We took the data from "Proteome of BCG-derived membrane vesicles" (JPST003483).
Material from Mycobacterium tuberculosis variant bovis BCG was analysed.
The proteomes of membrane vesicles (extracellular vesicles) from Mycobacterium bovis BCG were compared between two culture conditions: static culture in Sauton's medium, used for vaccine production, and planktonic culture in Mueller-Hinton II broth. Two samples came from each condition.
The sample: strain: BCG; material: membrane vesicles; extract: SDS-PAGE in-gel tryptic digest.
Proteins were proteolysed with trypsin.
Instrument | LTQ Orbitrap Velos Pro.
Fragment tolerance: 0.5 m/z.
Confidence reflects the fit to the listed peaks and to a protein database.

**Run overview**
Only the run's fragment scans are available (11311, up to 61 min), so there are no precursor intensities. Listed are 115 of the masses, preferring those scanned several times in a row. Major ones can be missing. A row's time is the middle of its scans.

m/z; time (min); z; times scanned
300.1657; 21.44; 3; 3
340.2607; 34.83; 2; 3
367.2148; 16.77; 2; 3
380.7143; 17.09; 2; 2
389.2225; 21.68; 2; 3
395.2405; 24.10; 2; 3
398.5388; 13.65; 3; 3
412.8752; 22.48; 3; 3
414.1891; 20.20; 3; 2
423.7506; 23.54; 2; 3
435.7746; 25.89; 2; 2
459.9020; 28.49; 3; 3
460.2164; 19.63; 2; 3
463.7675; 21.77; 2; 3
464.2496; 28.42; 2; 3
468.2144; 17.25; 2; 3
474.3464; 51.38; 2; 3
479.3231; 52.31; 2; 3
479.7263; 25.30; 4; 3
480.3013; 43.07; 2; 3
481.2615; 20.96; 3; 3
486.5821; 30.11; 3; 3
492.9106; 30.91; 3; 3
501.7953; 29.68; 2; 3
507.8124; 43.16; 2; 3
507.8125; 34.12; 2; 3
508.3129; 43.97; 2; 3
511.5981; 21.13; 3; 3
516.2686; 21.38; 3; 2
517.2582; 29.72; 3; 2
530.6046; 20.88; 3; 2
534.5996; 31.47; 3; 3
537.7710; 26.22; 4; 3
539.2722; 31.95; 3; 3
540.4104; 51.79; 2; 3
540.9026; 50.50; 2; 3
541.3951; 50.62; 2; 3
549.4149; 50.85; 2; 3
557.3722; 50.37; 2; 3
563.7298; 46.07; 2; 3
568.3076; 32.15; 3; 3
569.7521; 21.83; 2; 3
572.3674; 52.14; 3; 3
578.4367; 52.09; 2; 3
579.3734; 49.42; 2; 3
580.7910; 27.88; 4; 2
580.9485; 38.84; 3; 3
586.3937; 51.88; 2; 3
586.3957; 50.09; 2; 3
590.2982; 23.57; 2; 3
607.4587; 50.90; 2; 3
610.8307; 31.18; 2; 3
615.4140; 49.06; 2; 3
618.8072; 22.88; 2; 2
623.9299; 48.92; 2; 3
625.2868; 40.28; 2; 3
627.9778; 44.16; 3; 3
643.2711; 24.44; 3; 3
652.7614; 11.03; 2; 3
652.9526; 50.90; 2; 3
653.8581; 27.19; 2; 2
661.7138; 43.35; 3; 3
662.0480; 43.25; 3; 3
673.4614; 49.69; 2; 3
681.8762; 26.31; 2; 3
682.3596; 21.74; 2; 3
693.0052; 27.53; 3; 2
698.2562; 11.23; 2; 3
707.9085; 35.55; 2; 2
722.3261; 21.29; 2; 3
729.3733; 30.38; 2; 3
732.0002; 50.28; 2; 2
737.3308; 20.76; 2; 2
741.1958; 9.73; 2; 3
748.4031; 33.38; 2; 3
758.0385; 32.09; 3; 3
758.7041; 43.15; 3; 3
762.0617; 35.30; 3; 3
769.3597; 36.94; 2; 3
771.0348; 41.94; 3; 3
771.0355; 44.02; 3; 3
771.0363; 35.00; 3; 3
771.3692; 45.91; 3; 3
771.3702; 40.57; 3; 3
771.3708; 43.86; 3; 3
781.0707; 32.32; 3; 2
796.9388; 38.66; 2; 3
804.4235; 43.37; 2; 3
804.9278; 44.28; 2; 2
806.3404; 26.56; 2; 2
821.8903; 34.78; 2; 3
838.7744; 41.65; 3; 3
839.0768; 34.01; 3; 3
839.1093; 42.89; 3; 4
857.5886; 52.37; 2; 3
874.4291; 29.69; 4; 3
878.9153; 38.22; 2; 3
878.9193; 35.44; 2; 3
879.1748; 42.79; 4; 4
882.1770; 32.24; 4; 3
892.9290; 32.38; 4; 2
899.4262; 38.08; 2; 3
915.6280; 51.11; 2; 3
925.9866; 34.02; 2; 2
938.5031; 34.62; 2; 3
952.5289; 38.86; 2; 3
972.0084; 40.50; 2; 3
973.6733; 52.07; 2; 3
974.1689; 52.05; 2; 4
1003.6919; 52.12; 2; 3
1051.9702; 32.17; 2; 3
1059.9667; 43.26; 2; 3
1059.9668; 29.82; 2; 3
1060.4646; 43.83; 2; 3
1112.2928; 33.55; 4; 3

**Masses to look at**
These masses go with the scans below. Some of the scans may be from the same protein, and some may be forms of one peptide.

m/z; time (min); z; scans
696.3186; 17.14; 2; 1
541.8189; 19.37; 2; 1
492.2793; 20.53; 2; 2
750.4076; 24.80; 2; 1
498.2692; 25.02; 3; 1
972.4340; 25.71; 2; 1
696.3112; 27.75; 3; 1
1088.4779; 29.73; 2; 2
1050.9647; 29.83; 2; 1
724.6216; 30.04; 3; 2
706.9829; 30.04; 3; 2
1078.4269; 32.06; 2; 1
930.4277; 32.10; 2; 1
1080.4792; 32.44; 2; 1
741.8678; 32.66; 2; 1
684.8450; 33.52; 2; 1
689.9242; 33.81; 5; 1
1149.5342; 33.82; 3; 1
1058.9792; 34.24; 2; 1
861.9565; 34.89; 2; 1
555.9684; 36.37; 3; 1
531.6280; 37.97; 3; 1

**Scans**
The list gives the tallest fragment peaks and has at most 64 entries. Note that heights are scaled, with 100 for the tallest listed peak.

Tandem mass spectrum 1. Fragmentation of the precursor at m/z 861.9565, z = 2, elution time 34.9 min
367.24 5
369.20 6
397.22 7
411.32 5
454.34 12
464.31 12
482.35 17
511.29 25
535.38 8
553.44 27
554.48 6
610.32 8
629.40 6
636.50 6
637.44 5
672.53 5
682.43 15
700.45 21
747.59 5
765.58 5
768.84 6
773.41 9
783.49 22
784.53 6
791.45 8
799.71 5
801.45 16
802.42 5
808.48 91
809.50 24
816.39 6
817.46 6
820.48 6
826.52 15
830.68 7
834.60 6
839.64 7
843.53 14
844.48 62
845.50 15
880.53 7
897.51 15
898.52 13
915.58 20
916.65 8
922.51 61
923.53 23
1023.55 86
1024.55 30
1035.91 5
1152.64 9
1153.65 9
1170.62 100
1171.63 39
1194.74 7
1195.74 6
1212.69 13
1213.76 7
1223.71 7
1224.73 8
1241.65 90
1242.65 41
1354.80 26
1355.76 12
Assignment: APSLLAFTNPTVNSYK, 99%
Fragment ions:
ion	m/z
b4	369.20
y3	397.22
a5	454.34
b5-H2O	464.31
b5	482.35
y4	511.29
b6-H2O	535.38
b6	553.44
b6 13C	554.48
y5	610.32
a7	672.53
b7-H2O	682.43
b7	700.45
b8-H2O	783.49
b8-H2O 13C	784.53
y7-NH3	791.45
b8	801.45
b8 13C	802.42
y7	808.48
y7 13C	809.50
y15 2+	826.52
b9-H2O	897.51
b9	915.58
b9 13C	916.65
y8	922.51
y8 13C	923.53
y9	1023.55
y9 13C	1024.55
y10-H2O	1152.64
y10	1170.62
y10 13C	1171.63
b12-H2O	1194.74
b12	1212.69
b12 13C	1213.76
y11-H2O	1223.71
y11-NH3	1224.73
y11	1241.65
y11 13C	1242.65
y12	1354.80
y12 13C	1355.76

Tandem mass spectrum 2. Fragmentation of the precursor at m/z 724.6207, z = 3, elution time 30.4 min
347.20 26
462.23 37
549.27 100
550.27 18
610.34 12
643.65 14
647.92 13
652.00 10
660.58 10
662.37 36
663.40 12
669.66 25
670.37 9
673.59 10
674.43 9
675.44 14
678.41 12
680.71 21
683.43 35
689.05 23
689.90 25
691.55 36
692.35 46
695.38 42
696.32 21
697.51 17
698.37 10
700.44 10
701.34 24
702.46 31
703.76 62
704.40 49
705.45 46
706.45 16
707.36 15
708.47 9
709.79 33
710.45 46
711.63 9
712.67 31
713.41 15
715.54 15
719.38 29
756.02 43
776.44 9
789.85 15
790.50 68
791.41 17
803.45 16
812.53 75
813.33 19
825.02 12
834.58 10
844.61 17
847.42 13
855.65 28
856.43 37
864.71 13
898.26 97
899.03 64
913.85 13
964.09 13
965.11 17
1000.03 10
Assignment: DGAPLM[+15.9949]YDETGYAGLSDTAR plus an iron(III) ion in place of three protons (+52.911 Da), site not determined, 40% or none of these, 60%
Fragment ions:
ion	m/z
y3	347.20
y4	462.23
y5	549.27
y5 13C	550.27
b11 2+	610.34
y6	662.37
y6 13C	663.40
b12 2+	691.55
y7-H2O	701.34
y7	719.38
b14 2+	756.02
y8	790.50
y8 13C	791.41
b15-H2O 2+	803.45
b15 2+	812.53
b18 2+	964.09
y17 2+	965.11

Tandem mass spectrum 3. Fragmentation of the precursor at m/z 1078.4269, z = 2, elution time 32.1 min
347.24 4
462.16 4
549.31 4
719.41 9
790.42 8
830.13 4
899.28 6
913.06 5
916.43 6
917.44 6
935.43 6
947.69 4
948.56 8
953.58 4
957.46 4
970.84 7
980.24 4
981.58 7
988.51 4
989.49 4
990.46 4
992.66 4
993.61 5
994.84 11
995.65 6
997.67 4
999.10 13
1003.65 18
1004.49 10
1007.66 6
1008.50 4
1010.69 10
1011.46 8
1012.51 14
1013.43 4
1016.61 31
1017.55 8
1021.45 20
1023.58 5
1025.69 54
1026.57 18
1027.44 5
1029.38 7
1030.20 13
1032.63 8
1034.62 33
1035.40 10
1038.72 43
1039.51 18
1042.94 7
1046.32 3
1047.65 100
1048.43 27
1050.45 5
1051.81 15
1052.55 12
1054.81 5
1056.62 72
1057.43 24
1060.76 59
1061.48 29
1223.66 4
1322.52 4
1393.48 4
Assignment: DGAPLMYDETGYAGLSDTAR + an iron(III) ion in place of three protons (+52.911 Da) (site open), 40% or none of these, 60%
Fragment ions:
ion	m/z
y3	347.24
y4	462.16
y5	549.31
y7	719.41
y8	790.42
b8	916.43
y9-H2O	935.43
y9	953.58
y10	1010.69
y12-NH3	1223.66

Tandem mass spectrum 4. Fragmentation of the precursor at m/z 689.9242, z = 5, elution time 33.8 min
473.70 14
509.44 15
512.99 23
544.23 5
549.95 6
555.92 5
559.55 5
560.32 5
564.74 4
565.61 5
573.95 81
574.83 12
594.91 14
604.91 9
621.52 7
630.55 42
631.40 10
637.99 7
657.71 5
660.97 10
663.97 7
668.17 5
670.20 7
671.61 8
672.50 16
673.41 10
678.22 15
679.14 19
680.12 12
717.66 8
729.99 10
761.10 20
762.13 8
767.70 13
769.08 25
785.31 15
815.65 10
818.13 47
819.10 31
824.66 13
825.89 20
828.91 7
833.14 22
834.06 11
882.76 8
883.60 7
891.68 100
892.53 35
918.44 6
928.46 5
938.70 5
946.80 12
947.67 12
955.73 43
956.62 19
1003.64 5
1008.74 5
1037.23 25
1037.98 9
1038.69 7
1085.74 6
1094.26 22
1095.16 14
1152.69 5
Assignment: GHHEVGSGGQAEINYQFNSLLHAADDM[+15.9949]QLYK, 99%
Fragment ions:
ion	m/z
b10 2+	473.70
b11 2+	509.44
b12 2+	573.95
y15 3+	594.91
b13 2+	630.55
y11 2+	660.97
y18 3+	729.99
y13 2+ or b8	761.10
y19 3+	767.70
b15 2+	769.08
y14 2+ or b9	818.13
b16 2+	833.14
y15 2+	891.68
y16 2+	955.73
y17 2+	1037.23
y18 2+	1094.26

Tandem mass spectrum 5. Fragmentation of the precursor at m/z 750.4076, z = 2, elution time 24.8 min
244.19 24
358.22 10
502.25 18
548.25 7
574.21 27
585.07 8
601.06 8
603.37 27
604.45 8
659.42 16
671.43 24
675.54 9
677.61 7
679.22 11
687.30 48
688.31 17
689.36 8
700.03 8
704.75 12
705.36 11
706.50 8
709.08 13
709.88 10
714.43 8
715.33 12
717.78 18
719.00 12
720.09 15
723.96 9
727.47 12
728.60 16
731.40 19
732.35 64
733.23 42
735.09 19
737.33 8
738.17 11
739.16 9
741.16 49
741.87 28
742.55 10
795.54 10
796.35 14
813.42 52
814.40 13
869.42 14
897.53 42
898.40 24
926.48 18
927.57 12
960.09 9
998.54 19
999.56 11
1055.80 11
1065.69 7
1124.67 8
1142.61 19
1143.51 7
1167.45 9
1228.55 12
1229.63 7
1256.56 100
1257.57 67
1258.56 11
Assignment: SAC[+57.0215]VRIPITGSNPK, 99%
Fragment ions:
ion	m/z
y2	244.19
y3	358.22
y5	502.25
b5	574.21
y6	603.37
y6 13C	604.45
a6	659.42
y12 2+	671.43
b13 2+	677.61
b6	687.30
b6 13C	688.31
parent-H2O 2+	741.16
y8	813.42
y8 13C	814.40
b8	897.53
b8 13C	898.40
y9	926.48
y9 13C	927.57
b9	998.54
b9 13C	999.56
y10-NH3	1065.69
b11-H2O	1124.67
b11	1142.61
b11 13C	1143.51
b12	1256.56
b12 13C	1257.57

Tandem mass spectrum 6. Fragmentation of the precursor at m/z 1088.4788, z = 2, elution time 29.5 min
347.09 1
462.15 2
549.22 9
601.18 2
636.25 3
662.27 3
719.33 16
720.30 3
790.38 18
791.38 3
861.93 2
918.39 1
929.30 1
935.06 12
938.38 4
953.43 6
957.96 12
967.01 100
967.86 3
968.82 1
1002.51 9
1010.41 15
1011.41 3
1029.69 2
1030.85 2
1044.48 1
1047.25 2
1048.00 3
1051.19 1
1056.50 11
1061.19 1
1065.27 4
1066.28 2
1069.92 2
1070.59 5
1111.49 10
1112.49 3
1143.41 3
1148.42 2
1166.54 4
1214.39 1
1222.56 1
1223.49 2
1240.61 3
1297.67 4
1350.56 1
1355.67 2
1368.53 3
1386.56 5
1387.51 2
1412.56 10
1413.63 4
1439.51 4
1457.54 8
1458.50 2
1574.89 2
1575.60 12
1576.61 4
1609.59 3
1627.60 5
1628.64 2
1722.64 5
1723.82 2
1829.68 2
Assignment: DGAPLM[+15.9949]YD[+57.0215]ETGYAGLSDTAR, 55% or DGAPLM[+15.9949]YDE[+57.0215]TGYAGLSDTAR, 20% or none of these, 25%
These differ only in where the modification sits.
Fragment ions (top candidate):
ion	m/z
y4	462.15
y5	549.22
b6	601.18
y6	662.27
y7	719.33
y7 13C	720.30
y8	790.38
y8 13C	791.38
y15 2+	861.93
y9	953.43
y17-H2O 2+	957.96
y17 2+	967.01
y18 2+	1002.51
y10	1010.41
y10 13C	1011.41
y19 2+	1030.85
b9-H2O	1047.25
b9	1065.27
b9 13C	1066.28
y11	1111.49
y11 13C	1112.49
b10-H2O	1148.42
b10	1166.54
y12-H2O	1222.56
y12	1240.61
b12-H2O	1368.53
b12	1386.56
b12 13C	1387.51
y13	1412.56
y13 13C	1413.63
b13-H2O	1439.51
b13	1457.54
b13 13C	1458.50
y14	1575.60
y14 13C	1576.61
b15-H2O	1609.59
b15	1627.60
b15 13C	1628.64
y15	1722.64
y15 13C	1723.82
b17	1829.68

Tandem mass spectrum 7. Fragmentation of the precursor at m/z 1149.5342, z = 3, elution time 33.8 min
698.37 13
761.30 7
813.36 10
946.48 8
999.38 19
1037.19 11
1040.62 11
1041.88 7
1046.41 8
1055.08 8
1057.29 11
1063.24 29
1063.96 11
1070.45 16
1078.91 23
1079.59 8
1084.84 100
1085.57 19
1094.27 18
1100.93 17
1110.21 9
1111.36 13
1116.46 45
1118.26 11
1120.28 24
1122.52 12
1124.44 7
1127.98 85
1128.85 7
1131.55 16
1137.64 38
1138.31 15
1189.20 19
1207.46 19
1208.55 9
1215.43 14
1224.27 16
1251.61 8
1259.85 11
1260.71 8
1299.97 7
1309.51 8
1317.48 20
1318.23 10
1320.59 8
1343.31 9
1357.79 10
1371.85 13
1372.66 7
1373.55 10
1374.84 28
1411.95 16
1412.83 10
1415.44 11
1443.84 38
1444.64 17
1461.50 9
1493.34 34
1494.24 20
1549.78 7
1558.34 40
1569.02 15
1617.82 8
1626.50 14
Assignment: GHHEVGSGGQAEINYQFNSLLHAADDM[+15.9949]QLYK with an M+1 precursor, 30% or GHHEVGSGGQAEIN[+0.9840]YQFNSLLHAADDM[+15.9949]QLYK, 20% or GHHEVGSGGQAEINYQFN[+0.9840]SLLHAADDM[+15.9949]QLYK, 15% or GHHEVGSGGQAEINYQ[+0.9840]FNSLLHAADDM[+15.9949]QLYK, 10% or none of these, 25%
Fragment ions (top candidate):
ion	m/z
y5	698.37
b8	761.30
y6	813.36
y8	999.38
y17 2+	1037.19
b29 3+	1046.41
b20 2+	1063.96
y9	1070.45
y29 3+	1084.84
y18 2+	1094.27
b21 2+	1120.28
y10	1207.46
y10 13C	1208.55
b23 2+	1224.27
b24 2+	1259.85
b25 2+	1317.48
y11	1320.59
y23 2+	1343.31
y24 2+	1371.85
b14	1373.55
b26 2+	1374.84
y25 2+	1415.44
y26 2+	1443.84
y27 2+	1493.34
b29 2+	1569.02
y29 2+	1626.50

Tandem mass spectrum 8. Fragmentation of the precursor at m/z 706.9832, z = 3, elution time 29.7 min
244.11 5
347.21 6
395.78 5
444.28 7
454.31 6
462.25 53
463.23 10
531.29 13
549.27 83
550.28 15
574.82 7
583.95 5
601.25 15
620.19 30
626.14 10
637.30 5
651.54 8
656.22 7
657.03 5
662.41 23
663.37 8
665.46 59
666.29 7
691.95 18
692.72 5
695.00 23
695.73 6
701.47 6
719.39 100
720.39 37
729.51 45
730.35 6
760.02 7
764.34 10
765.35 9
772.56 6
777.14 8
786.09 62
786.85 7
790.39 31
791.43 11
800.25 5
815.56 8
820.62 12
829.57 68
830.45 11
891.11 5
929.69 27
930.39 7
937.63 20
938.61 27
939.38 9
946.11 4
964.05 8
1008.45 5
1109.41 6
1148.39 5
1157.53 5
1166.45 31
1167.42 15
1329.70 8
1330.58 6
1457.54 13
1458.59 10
Assignment: DGAPLM[+15.9949]YDETGYAGLSDTAR, 99%
Fragment ions:
ion	m/z
b3	244.11
y3	347.21
y8 2+	395.78
y4-H2O	444.28
b5	454.31
y4	462.25
y4 13C	463.23
y5-H2O	531.29
y5	549.27
y5 13C	550.28
b11-H2O 2+	574.82
b11 2+	583.95
b6	601.25
b12-H2O 2+	656.22
y6	662.41
y6 13C	663.37
b12 2+	665.46
b13-H2O 2+	691.95
y7	719.39
y7 13C	720.39
b14 2+	729.51
y14 2+	760.02
b7	764.34
b15 2+	786.09
y8	790.39
y8 13C	791.43
b16-H2O 2+	820.62
b16 2+	829.57
b18 2+	937.63
y17 2+	938.61
b19-H2O 2+	964.05
b9	1008.45
b10	1109.41
b11-H2O	1148.39
b11	1166.45
b11 13C	1167.42
b14	1457.54
b14 13C	1458.59

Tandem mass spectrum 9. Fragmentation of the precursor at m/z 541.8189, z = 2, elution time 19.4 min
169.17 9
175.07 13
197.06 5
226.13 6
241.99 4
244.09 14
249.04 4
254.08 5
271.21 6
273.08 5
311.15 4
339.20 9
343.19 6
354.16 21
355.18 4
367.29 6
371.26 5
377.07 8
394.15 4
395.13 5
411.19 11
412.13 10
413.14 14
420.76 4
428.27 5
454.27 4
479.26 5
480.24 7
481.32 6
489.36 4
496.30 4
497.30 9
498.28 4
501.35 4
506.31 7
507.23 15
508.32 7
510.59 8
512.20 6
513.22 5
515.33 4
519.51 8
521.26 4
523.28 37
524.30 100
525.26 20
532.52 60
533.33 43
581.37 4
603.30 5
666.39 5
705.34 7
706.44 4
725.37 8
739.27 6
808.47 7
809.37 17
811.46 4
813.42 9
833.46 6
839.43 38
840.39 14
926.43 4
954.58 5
Against scan 5, this peptide measures about 417.18 Da lighter. The peaks in common include that scan's y2, y6, y8 and y9. Shifted by that mass: that scan's b8 to 480.24 (b4 here), b9 to 581.37 (b5 here), b11 to 725.37 (b7 here), b12 to 839.43 (b8 here).
Assignment: RIPITGSNPK, 99%
Fragment ions:
ion	m/z
y2-H2O	226.13
y2	244.09
a3	339.20
b3	367.29
b4	480.24
parent-H2O 2+	532.52
b5	581.37
y6	603.30
b7	725.37
a8	811.46
y8	813.42
b8	839.43
b8 13C	840.39
y9	926.43

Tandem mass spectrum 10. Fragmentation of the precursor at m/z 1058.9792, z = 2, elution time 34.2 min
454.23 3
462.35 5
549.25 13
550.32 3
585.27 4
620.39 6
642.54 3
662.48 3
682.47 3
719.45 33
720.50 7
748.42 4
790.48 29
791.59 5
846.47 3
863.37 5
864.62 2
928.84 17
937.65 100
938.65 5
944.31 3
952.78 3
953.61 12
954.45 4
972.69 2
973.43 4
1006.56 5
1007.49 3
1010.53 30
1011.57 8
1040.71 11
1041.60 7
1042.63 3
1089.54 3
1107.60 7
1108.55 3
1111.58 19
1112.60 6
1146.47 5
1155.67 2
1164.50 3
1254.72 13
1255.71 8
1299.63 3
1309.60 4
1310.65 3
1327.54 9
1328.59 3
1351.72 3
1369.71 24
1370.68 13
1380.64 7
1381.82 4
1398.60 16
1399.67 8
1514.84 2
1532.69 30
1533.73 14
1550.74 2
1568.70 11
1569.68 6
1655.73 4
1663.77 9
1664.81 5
Relative to scan 8, this peptide measures about 1.98 Da lighter. Shared peaks include scan 8's b5, y4, y5, y6, y7 and y8.
Assignment: DGAPLMYDE[+14.0157]TGYAGLSDTAR, 90%
Fragment ions:
ion	m/z
b5	454.23
y4	462.35
y5	549.25
y5 13C	550.32
b6	585.27
y6	662.48
y7	719.45
b7	748.42
y8	790.48
y8 13C	791.59
b8	863.37
y17 2+	937.65
y9	953.61
y9 13C	954.45
b9	1006.56
b9 13C	1007.49
y10	1010.53
y10 13C	1011.57
b10-H2O	1089.54
b10	1107.60
b10 13C	1108.55
y11	1111.58
y11 13C	1112.60
b11-H2O	1146.47
b11	1164.50
y12	1254.72
y12 13C	1255.71
a12	1299.63
b12-H2O	1309.60
b12-H2O 13C	1310.65
b12	1327.54
b12 13C	1328.59
y13-H2O	1351.72
y13	1369.71
y13 13C	1370.68
b13-H2O	1380.64
b13-H2O 13C	1381.82
b13	1398.60
b13 13C	1399.67
y14-H2O	1514.84
y14	1532.69
y14 13C	1533.73
b15-H2O	1550.74
b15	1568.70
b15 13C	1569.68
b16	1655.73
y15	1663.77
y15 13C	1664.81

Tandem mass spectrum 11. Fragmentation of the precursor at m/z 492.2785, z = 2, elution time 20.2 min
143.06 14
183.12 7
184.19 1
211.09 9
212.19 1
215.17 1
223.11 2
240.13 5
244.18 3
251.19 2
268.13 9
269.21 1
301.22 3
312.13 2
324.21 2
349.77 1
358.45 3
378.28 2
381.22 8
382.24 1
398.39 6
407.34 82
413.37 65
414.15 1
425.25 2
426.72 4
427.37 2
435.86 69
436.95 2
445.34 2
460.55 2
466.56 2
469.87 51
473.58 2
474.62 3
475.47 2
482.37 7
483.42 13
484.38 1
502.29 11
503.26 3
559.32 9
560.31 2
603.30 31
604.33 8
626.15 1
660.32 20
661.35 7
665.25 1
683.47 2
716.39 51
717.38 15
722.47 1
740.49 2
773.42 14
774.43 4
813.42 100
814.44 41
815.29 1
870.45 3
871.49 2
Compared with scan 9, this peptide measures about 99.08 Da lighter. Shared peaks include scan 9's y2, y6 and y8. Shifted by that mass: that scan's b3 to 268.13 (b2 here), b4 to 381.22 (b3 here), b5 to 482.37 (b4 here), b8 to 740.49 (b7 here).
Assignment: [+57.0215]-IPITGSNPK, 60% or none of these, 40%
Fragment ions:
ion	m/z
a1	143.06
a2	240.13
y2	244.18
b2	268.13
b3	381.22
b3 13C	382.24
y8 2+	407.34
b4	482.37
parent-H2O 2+	483.42
y5	502.29
y5 13C	503.26
y6	603.30
y6 13C	604.33
y7	716.39
y7 13C	717.38
b7	740.49
y8	813.42
y8 13C	814.44

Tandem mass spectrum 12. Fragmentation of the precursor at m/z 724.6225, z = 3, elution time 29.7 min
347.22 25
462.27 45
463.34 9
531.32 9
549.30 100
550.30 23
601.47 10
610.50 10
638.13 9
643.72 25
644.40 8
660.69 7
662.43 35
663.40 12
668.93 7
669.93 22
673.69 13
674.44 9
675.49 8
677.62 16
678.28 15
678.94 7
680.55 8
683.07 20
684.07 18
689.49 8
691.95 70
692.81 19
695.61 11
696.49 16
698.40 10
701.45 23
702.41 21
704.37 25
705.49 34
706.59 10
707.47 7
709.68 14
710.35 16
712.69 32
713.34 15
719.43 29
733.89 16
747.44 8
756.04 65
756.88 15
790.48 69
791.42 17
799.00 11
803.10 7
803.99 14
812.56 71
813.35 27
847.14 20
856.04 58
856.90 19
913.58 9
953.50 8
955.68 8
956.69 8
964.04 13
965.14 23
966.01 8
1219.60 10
Compared with scan 8, the neutral mass is about 52.92 Da heavier. Shared peaks include that scan's y3, y4, y5, y6, y7 and y8. Moved by the same mass, divided by the ion's charge: scan 8's b11 2+ to 610.50, b12 2+ to 691.95, b14 2+ to 756.04, b15 2+ to 812.56, b16 2+ to 856.04.
Assignment: DGAPLM[+15.9949]YDETGYAGLSDTAR with an iron(III) ion in place of three protons (+52.911 Da) (unlocalised), 90%
Fragment ions:
ion	m/z
y3	347.22
y4	462.27
y4 13C	463.34
y5-H2O or b9 2+	531.32
y5	549.30
y5 13C	550.30
b11 2+	610.50
y6-H2O	644.40
y6	662.43
y6 13C	663.40
b12 2+	691.95
y7	719.43
b14 2+	756.04
y8	790.48
y8 13C	791.42
b15 2+	812.56
b16 2+	856.04
b17 2+	913.58
y9	953.50
b18 2+	964.04
y17 2+	965.14

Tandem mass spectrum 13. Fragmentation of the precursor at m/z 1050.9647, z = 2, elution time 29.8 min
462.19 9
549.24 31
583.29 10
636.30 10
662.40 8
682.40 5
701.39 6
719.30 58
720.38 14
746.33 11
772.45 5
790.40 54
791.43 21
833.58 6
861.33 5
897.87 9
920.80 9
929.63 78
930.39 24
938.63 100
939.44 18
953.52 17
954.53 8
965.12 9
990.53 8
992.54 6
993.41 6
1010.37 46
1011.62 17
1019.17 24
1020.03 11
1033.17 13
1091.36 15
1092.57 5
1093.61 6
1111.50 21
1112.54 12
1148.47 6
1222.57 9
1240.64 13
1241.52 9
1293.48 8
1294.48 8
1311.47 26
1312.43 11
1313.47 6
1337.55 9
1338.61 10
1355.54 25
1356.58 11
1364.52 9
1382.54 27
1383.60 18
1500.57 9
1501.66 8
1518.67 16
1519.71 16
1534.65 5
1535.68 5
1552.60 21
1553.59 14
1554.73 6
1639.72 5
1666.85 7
Relative to scan 8, the neutral mass is about 18.01 Da lighter. Shared peaks include scan 8's y4, y5, y6, y7, y8 and y17 2+. Moved by the same mass: that scan's b6 to 583.29, b7 to 746.33, b10 to 1091.36, b11 to 1148.47.
Assignment: D[-18.0106]GAPLM[+15.9949]YDETGYAGLSDTAR, 75% or none of these, 25%
Fragment ions:
ion	m/z
y4	462.19
y5	549.24
b6	583.29
y6	662.40
y7-H2O	701.39
y7	719.30
y7 13C	720.38
b7	746.33
y8-H2O	772.45
y8	790.40
y8 13C	791.43
y15 2+	833.58
b8	861.33
y17-H2O 2+	929.63
y17 2+	938.63
y9	953.52
y9 13C	954.53
y10-H2O	992.54
y10	1010.37
b10	1091.36
y11-H2O	1093.61
y11	1111.50
y11 13C	1112.54
b11	1148.47
y12-H2O	1222.57
y12	1240.64
y12 13C	1241.52
b12-H2O	1293.48
b12-NH3	1294.48
b12	1311.47
b12 13C	1312.43
y13-H2O	1337.55
y13-NH3	1338.61
y13	1355.54
y13 13C	1356.58
b13-H2O	1364.52
b13	1382.54
b13 13C	1383.60
y14-H2O	1500.57
y14	1518.67
y14 13C	1519.71
b15-H2O	1534.65
b15-H2O 13C	1535.68
b15	1552.60
b15 13C	1553.59
b16	1639.72

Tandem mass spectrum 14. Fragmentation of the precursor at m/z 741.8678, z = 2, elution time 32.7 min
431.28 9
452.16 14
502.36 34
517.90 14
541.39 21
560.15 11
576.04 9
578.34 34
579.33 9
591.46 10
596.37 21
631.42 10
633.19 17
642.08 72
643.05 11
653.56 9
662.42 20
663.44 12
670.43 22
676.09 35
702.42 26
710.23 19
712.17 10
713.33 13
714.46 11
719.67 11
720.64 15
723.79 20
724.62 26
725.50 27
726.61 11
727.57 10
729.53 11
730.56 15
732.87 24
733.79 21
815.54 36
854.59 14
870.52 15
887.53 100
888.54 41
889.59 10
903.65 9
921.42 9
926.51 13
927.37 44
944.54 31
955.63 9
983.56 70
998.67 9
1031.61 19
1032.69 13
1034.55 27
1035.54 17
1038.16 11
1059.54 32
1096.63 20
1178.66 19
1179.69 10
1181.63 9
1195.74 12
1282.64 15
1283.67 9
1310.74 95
Assignment: TVTFM[+15.9949]PKPLFGDN, 99%
Fragment ions:
ion	m/z
b4-H2O	431.28
y4	452.16
y9 2+	517.90
b5-H2O	578.34
b5-H2O 13C	579.33
y10 2+	591.46
b5	596.37
y11 2+	642.08
y6	662.42
b12 2+	676.09
parent-H2O 2+	732.87
y8-NH3	870.52
y8	887.53
y8 13C	888.54
b9	1031.61
b9 13C	1032.69
y9	1034.55
y9 13C	1035.54
b10	1178.66
b10 13C	1179.69
y10	1181.63
y11	1282.64
y11 13C	1283.67

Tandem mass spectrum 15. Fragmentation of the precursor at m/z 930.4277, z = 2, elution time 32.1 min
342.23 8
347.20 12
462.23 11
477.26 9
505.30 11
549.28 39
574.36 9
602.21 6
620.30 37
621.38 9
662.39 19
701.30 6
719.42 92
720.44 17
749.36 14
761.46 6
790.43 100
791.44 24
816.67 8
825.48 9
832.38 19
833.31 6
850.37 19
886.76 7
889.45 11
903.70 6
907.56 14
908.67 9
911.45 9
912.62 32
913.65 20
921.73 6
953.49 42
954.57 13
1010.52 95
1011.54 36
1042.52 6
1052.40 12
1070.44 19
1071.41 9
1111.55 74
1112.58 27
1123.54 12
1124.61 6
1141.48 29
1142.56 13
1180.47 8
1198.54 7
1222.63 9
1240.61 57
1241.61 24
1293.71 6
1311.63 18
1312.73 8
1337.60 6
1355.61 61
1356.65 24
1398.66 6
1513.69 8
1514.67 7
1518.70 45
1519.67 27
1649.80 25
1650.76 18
Compared with scan 10, this peptide measures about 257.10 Da lighter. The peaks in common include scan 10's y4, y5, y6, y7, y8, y9, y10 and y11. Moved by the same mass: that scan's b9 to 749.36 (b6 here), b10 to 850.37 (b7 here), b11 to 907.56 (b8 here), b12 to 1070.44 (b9 here), b13 to 1141.48 (b10 here).
Assignment: PLMYDETGYAGLSDTAR, 99%
Fragment ions:
ion	m/z
b3	342.23
y3	347.20
y4	462.23
a4 or y9 2+	477.26
b4	505.30
y5	549.28
b5-H2O	602.21
b5	620.30
b5 13C	621.38
y6	662.39
y7-H2O	701.30
y7	719.42
y7 13C	720.44
b6	749.36
y8	790.43
y8 13C	791.44
y15 2+	825.48
b7-H2O	832.38
b7-H2O 13C	833.31
b7	850.37
b8-H2O	889.45
b8	907.56
b8 13C	908.67
y9	953.49
y9 13C	954.57
y10	1010.52
y10 13C	1011.54
a9	1042.52
b9-H2O	1052.40
b9	1070.44
b9 13C	1071.41
y11	1111.55
y11 13C	1112.58
b10-H2O	1123.54
b10-H2O 13C	1124.61
b10	1141.48
b10 13C	1142.56
b11-H2O	1180.47
b11	1198.54
y12-H2O	1222.63
y12	1240.61
y12 13C	1241.61
b12-H2O	1293.71
b12	1311.63
b12 13C	1312.73
y13-H2O	1337.60
y13	1355.61
y13 13C	1356.65
b13	1398.66
b14	1513.69
b14 13C	1514.67
y14	1518.70
y14 13C	1519.67
y15	1649.80
y15 13C	1650.76

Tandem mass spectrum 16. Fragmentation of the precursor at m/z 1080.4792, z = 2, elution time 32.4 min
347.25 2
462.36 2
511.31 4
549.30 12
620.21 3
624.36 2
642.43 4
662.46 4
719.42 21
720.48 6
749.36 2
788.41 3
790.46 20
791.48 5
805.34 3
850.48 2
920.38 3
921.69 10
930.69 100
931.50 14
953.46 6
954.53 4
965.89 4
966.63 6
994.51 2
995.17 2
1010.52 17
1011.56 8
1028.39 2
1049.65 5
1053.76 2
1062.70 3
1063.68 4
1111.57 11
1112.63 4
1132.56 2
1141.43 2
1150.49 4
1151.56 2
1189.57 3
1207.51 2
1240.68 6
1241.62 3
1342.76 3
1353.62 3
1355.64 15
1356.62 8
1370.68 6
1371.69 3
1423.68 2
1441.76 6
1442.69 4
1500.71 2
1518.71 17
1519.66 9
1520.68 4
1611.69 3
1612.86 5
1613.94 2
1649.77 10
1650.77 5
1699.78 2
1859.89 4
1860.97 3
Against scan 8, the neutral mass is about 41.02 Da heavier. The peaks in common include that scan's y3, y4, y5, y6, y7 and y8. Shifted by that mass: scan 8's b6 to 642.43, b7 to 805.34, b10 to 1150.49, b11 to 1207.51.
Assignment: [+57.0215]-DGAPLMYDETGYAGLSDTAR, 70% or D[+57.0215]GAPLMYDETGYAGLSDTAR, 15% or none of these, 15%
These differ only in where the modification sits.
Fragment ions (top candidate):
ion	m/z
y3	347.25
y4	462.36
b5	511.31
y5	549.30
b6-H2O	624.36
b6	642.43
y6	662.46
y7	719.42
y7 13C	720.48
b7-NH3	788.41
y8	790.46
y8 13C	791.48
b7	805.34
b8	920.38
y17-H2O 2+	921.69
y17 2+	930.69
y9	953.46
y9 13C	954.53
y10	1010.52
y10 13C	1011.56
y11	1111.57
y11 13C	1112.63
b10-H2O	1132.56
b10	1150.49
b10 13C	1151.56
b11-H2O	1189.57
b11	1207.51
y12	1240.68
y12 13C	1241.62
b12-NH3	1353.62
y13	1355.64
y13 13C	1356.62
b12	1370.68
b12 13C	1371.69
b13-H2O	1423.68
b13	1441.76
b13 13C	1442.69
y14-H2O	1500.71
y14	1518.71
y14 13C	1519.66
b15	1611.69
y15	1649.77
y15 13C	1650.77
y17	1859.89
y17 13C	1860.97

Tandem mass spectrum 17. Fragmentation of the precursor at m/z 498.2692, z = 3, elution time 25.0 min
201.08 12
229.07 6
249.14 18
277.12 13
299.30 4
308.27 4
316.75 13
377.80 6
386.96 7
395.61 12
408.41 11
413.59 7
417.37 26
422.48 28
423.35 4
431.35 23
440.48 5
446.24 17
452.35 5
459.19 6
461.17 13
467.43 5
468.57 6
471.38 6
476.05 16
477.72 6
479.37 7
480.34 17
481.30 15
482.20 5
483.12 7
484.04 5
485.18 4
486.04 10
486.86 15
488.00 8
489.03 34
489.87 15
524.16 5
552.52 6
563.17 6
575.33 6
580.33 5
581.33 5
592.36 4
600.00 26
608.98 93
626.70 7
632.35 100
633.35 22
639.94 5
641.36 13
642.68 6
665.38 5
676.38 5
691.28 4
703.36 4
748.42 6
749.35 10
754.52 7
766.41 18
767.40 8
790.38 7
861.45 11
Assignment: YIIK[+57.0215]NTAWQNGK, 75% or none of these, 25%
Fragment ions:
ion	m/z
a2	249.14
b2	277.12
y5 2+	316.75
b6 2+	395.61
b7-H2O 2+	422.48
b7 2+	431.35
y4	446.24
y9 2+	552.52
b4	575.33
y10-H2O 2+	600.00
y10 2+	608.98
y5	632.35
y5 13C	633.35
y6	703.36
b6	790.38
b7	861.45

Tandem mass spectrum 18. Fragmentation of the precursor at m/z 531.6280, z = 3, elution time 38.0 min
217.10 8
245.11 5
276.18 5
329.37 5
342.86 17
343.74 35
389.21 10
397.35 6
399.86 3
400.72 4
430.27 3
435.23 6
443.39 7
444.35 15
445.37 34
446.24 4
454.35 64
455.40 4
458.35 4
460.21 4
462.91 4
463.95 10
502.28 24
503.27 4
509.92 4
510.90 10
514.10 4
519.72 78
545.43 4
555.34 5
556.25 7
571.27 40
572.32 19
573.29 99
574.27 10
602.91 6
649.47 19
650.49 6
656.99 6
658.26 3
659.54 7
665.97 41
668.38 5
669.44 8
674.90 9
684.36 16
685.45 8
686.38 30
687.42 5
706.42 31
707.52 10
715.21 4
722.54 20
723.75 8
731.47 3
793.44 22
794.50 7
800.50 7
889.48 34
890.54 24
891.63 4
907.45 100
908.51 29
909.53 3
Assignment: MLTNLINSGFILEK, 99%
Fragment ions:
ion	m/z
a2	217.10
b2	245.11
y2	276.18
b6 2+	343.74
y3	389.21
y7 2+	397.35
b7 2+	400.72
b8 2+	444.35
y8-H2O 2+	445.37
y8 2+	454.35
b4	460.21
b9-H2O 2+	463.95
y4	502.28
y4 13C	503.27
y9 2+	510.90
b5-H2O	555.34
b5-NH3	556.25
b5	573.29
b5 13C	574.27
b11 2+	602.91
y5	649.47
b12 2+	659.54
y12-H2O 2+	665.97
b6-H2O	668.38
y12 2+	674.90
b6	686.38
b6 13C	687.42
y6	706.42
y6 13C	707.52
y13-H2O 2+	722.54
y13 2+	731.47
y7	793.44
y7 13C	794.50
b7	800.50
y8	907.45
y8 13C	908.51

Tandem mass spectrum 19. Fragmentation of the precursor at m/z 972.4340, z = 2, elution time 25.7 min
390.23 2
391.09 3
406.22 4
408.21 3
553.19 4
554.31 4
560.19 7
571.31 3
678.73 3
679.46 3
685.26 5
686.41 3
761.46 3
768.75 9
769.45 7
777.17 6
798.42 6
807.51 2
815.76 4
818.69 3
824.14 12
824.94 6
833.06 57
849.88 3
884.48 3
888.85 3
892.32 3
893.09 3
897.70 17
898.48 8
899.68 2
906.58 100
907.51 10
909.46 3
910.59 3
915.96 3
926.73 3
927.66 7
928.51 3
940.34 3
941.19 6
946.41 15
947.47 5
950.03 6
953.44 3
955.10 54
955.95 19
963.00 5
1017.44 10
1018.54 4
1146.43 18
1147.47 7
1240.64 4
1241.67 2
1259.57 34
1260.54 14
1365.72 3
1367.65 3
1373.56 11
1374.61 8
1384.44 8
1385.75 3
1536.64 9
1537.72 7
Assignment: GHHEVGSGGQAEINYQFN, 99%
Fragment ions:
ion	m/z
y3-H2O	390.23
y3-NH3	391.09
y3	408.21
y4-H2O	553.19
b5	560.19
y4	571.31
y5	685.26
b15 2+	768.75
y6	798.42
b16 2+	833.06
b17 2+	906.58
y7-H2O	909.46
b10	946.41
b10 13C	947.47
b11	1017.44
b11 13C	1018.54
b12	1146.43
b12 13C	1147.47
y11	1240.64
b13	1259.57
b13 13C	1260.54
b14	1373.56
b14 13C	1374.61
b15	1536.64
b15 13C	1537.72

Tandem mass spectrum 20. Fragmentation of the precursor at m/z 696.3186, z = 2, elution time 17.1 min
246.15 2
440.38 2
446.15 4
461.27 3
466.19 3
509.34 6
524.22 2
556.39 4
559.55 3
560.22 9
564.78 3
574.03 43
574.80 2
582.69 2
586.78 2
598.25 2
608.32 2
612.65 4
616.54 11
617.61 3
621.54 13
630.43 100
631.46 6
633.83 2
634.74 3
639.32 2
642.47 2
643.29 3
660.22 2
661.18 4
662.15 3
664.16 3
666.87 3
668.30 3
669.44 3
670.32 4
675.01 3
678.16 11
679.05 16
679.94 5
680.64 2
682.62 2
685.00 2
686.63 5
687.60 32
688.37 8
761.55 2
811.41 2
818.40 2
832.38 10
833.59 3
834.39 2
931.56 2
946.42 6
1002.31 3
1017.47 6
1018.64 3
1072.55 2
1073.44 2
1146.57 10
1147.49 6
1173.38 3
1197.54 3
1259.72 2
Compared with scan 19, the neutral mass is about 552.23 Da lighter. The peaks in common include scan 19's b5, b10, b11 and b12. Moved by the same mass, divided by the ion's charge: that scan's b17 2+ to 630.43 (b13 2+ here), y6 to 246.15 (y2 here).
Assignment: GHHEVGSGGQAEIN, 99%
Fragment ions:
ion	m/z
y2	246.15
y4	446.15
b4	461.27
y5-H2O	556.39
b5	560.22
b12 2+ or y5	574.03
b13-H2O 2+	621.54
b13 2+	630.43
y7-H2O	670.32
parent-H2O 2+	687.60
b9	818.40
y9	832.38
b10	946.42
b11	1017.47
b11 13C	1018.64
b12	1146.57
b12 13C	1147.49
y12	1197.54

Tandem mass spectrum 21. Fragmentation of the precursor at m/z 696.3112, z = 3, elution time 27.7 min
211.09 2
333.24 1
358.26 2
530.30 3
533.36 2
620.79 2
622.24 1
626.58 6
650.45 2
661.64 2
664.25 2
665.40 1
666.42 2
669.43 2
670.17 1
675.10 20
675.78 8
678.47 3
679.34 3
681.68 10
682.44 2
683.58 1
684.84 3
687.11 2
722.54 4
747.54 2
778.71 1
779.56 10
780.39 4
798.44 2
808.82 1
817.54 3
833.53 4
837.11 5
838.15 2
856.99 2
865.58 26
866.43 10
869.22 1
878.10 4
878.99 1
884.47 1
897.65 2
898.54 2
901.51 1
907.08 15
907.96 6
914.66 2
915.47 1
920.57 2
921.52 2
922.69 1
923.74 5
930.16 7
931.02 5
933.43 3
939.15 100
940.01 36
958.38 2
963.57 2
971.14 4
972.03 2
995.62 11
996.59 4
Assignment: PLFGDNGSGM[+15.9949]HC[+57.0215]HQSLWK, 99%
Fragment ions:
ion	m/z
b2	211.09
b5	530.30
y12 2+	722.54
y13 2+	779.56
y6	798.44
y14 2+	837.11
y15 2+	865.58
b16 2+	878.10
y16 2+	939.15
b17 2+	971.14
y17 2+	995.62

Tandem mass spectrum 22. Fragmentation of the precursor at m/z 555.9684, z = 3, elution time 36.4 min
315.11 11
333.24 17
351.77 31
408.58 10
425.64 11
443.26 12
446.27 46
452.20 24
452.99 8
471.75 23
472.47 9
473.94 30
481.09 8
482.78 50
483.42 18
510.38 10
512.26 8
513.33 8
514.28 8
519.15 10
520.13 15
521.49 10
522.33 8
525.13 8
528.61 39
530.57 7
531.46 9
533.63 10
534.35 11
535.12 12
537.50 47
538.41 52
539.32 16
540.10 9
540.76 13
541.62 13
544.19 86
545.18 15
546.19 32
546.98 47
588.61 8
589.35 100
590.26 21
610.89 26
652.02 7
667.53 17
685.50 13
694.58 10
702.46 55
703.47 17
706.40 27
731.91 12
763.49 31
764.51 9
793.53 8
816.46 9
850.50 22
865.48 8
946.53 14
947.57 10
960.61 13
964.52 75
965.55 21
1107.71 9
Assignment: M[+15.9949]LTNLINSGFILE[+57.0215]K, 50% or M[+15.9949]LTNLINSGFILEK[+57.0215], 25% or none of these, 25%
These differ only in where the modification sits.
Fragment ions (top candidate):
ion	m/z
y2	333.24
b6 2+	351.77
b8-H2O 2+	443.26
y3	446.27
b8 2+	452.20
b9-H2O 2+	471.75
b9 2+	481.09
y8 2+	482.78
y9-H2O 2+	530.57
b5	589.35
b5 13C	590.26
b11 2+	610.89
b12 2+	667.53
b6	702.46
y5	706.40
y6	763.49
y6 13C	764.51
b7	816.46
y7	850.50
b9	960.61
y8	964.52
y8 13C	965.55
b10	1107.71

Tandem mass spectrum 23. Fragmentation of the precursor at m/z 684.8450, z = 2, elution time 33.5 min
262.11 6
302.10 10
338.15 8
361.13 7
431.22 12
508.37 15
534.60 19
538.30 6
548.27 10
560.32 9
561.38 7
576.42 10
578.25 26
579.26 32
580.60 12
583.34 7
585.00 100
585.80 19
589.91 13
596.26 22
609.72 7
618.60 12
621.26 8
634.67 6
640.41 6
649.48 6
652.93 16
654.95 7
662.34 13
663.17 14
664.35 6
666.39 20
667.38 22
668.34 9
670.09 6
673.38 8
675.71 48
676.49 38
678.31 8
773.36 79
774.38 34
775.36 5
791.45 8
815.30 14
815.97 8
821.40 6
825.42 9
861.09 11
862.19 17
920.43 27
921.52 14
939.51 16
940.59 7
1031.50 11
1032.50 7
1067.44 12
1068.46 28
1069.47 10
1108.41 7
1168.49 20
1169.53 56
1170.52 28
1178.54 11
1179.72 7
Against scan 14, this peptide measures about 114.05 Da lighter. The peaks in common include that scan's b5, b9 and b10. Moved by the same mass: scan 14's y4 to 338.15 (y3 here), y6 to 548.27 (y5 here), y8 to 773.36 (y7 here), y9 to 920.43 (y8 here), y10 to 1067.44 (y9 here).
Assignment: TVTFM[+15.9949]PKPLFGD, 99%
Fragment ions:
ion	m/z
b3	302.10
y3	338.15
b4-H2O	431.22
y5	548.27
b5-H2O	578.25
y10 2+	585.00
b10 2+	589.91
b5	596.26
parent-H2O 2+	675.71
y7	773.36
y7 13C	774.38
b7	821.40
y8	920.43
y8 13C	921.52
b9	1031.50
b9 13C	1032.50
y9	1067.44
y10	1168.49
b10	1178.54
b10 13C	1179.72

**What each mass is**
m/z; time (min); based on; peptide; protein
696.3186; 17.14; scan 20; GHHEVGSGGQAEIN; glnA1
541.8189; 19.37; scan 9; RIPITGSNPK; glnA1
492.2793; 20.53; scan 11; [+57.0215]-IPITGSNPK (uncertain); glnA1, if the peptide is right
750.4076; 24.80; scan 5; SAC[+57.0215]VRIPITGSNPK; glnA1
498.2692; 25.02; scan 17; YIIK[+57.0215]NTAWQNGK (uncertain); glnA1, if the peptide is right
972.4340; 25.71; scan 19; GHHEVGSGGQAEINYQFN; glnA1
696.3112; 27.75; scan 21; PLFGDNGSGM[+15.9949]HC[+57.0215]HQSLWK; glnA1
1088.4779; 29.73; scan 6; DGAPLM[+15.9949]YD[+57.0215]ETGYAGLSDTAR (uncertain); glnA1, if the peptide is right
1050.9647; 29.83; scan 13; D[-18.0106]GAPLM[+15.9949]YDETGYAGLSDTAR (uncertain); glnA1, if the peptide is right
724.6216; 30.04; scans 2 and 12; DGAPLM[+15.9949]YDETGYAGLSDTAR plus an iron(III) ion in place of three protons (+52.911 Da), site not determined; glnA1
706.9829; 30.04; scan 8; DGAPLM[+15.9949]YDETGYAGLSDTAR; glnA1
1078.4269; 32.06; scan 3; DGAPLMYDETGYAGLSDTAR with an iron(III) ion in place of three protons (+52.911 Da); the site is not settled (only a guess); glnA1, if the peptide is right
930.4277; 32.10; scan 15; PLMYDETGYAGLSDTAR; glnA1
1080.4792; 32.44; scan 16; [+57.0215]-DGAPLMYDETGYAGLSDTAR (site uncertain); glnA1
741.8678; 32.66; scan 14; TVTFM[+15.9949]PKPLFGDN; glnA1
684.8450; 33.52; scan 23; TVTFM[+15.9949]PKPLFGD; glnA1
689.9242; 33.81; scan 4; GHHEVGSGGQAEINYQFNSLLHAADDM[+15.9949]QLYK; glnA1
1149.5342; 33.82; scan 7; GHHEVGSGGQAEINYQFNSLLHAADDM[+15.9949]QLYK with an M+1 precursor (only a guess); glnA1, if the peptide is right
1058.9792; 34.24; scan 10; DGAPLMYDE[+14.0157]TGYAGLSDTAR; glnA1
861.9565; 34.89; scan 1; APSLLAFTNPTVNSYK; glnA1
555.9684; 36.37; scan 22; M[+15.9949]LTNLINSGFILE[+57.0215]K (only a guess); glnA1, if the peptide is right
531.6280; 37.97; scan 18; MLTNLINSGFILEK; glnA1

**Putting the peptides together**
- Scans 1, 4, 5, 8, 9, 10, 12, 14, 15, 16, 18, 19, 20, 21 and 23: 12 peptides of Glutamine synthetase (glnA1, P9WN39). These scans cover residues 202-246, 259-303, 313-328 and 348-361 of its 478 residues. Scans 2, 3, 6, 7, 11, 13, 17 and 22 may belong here too.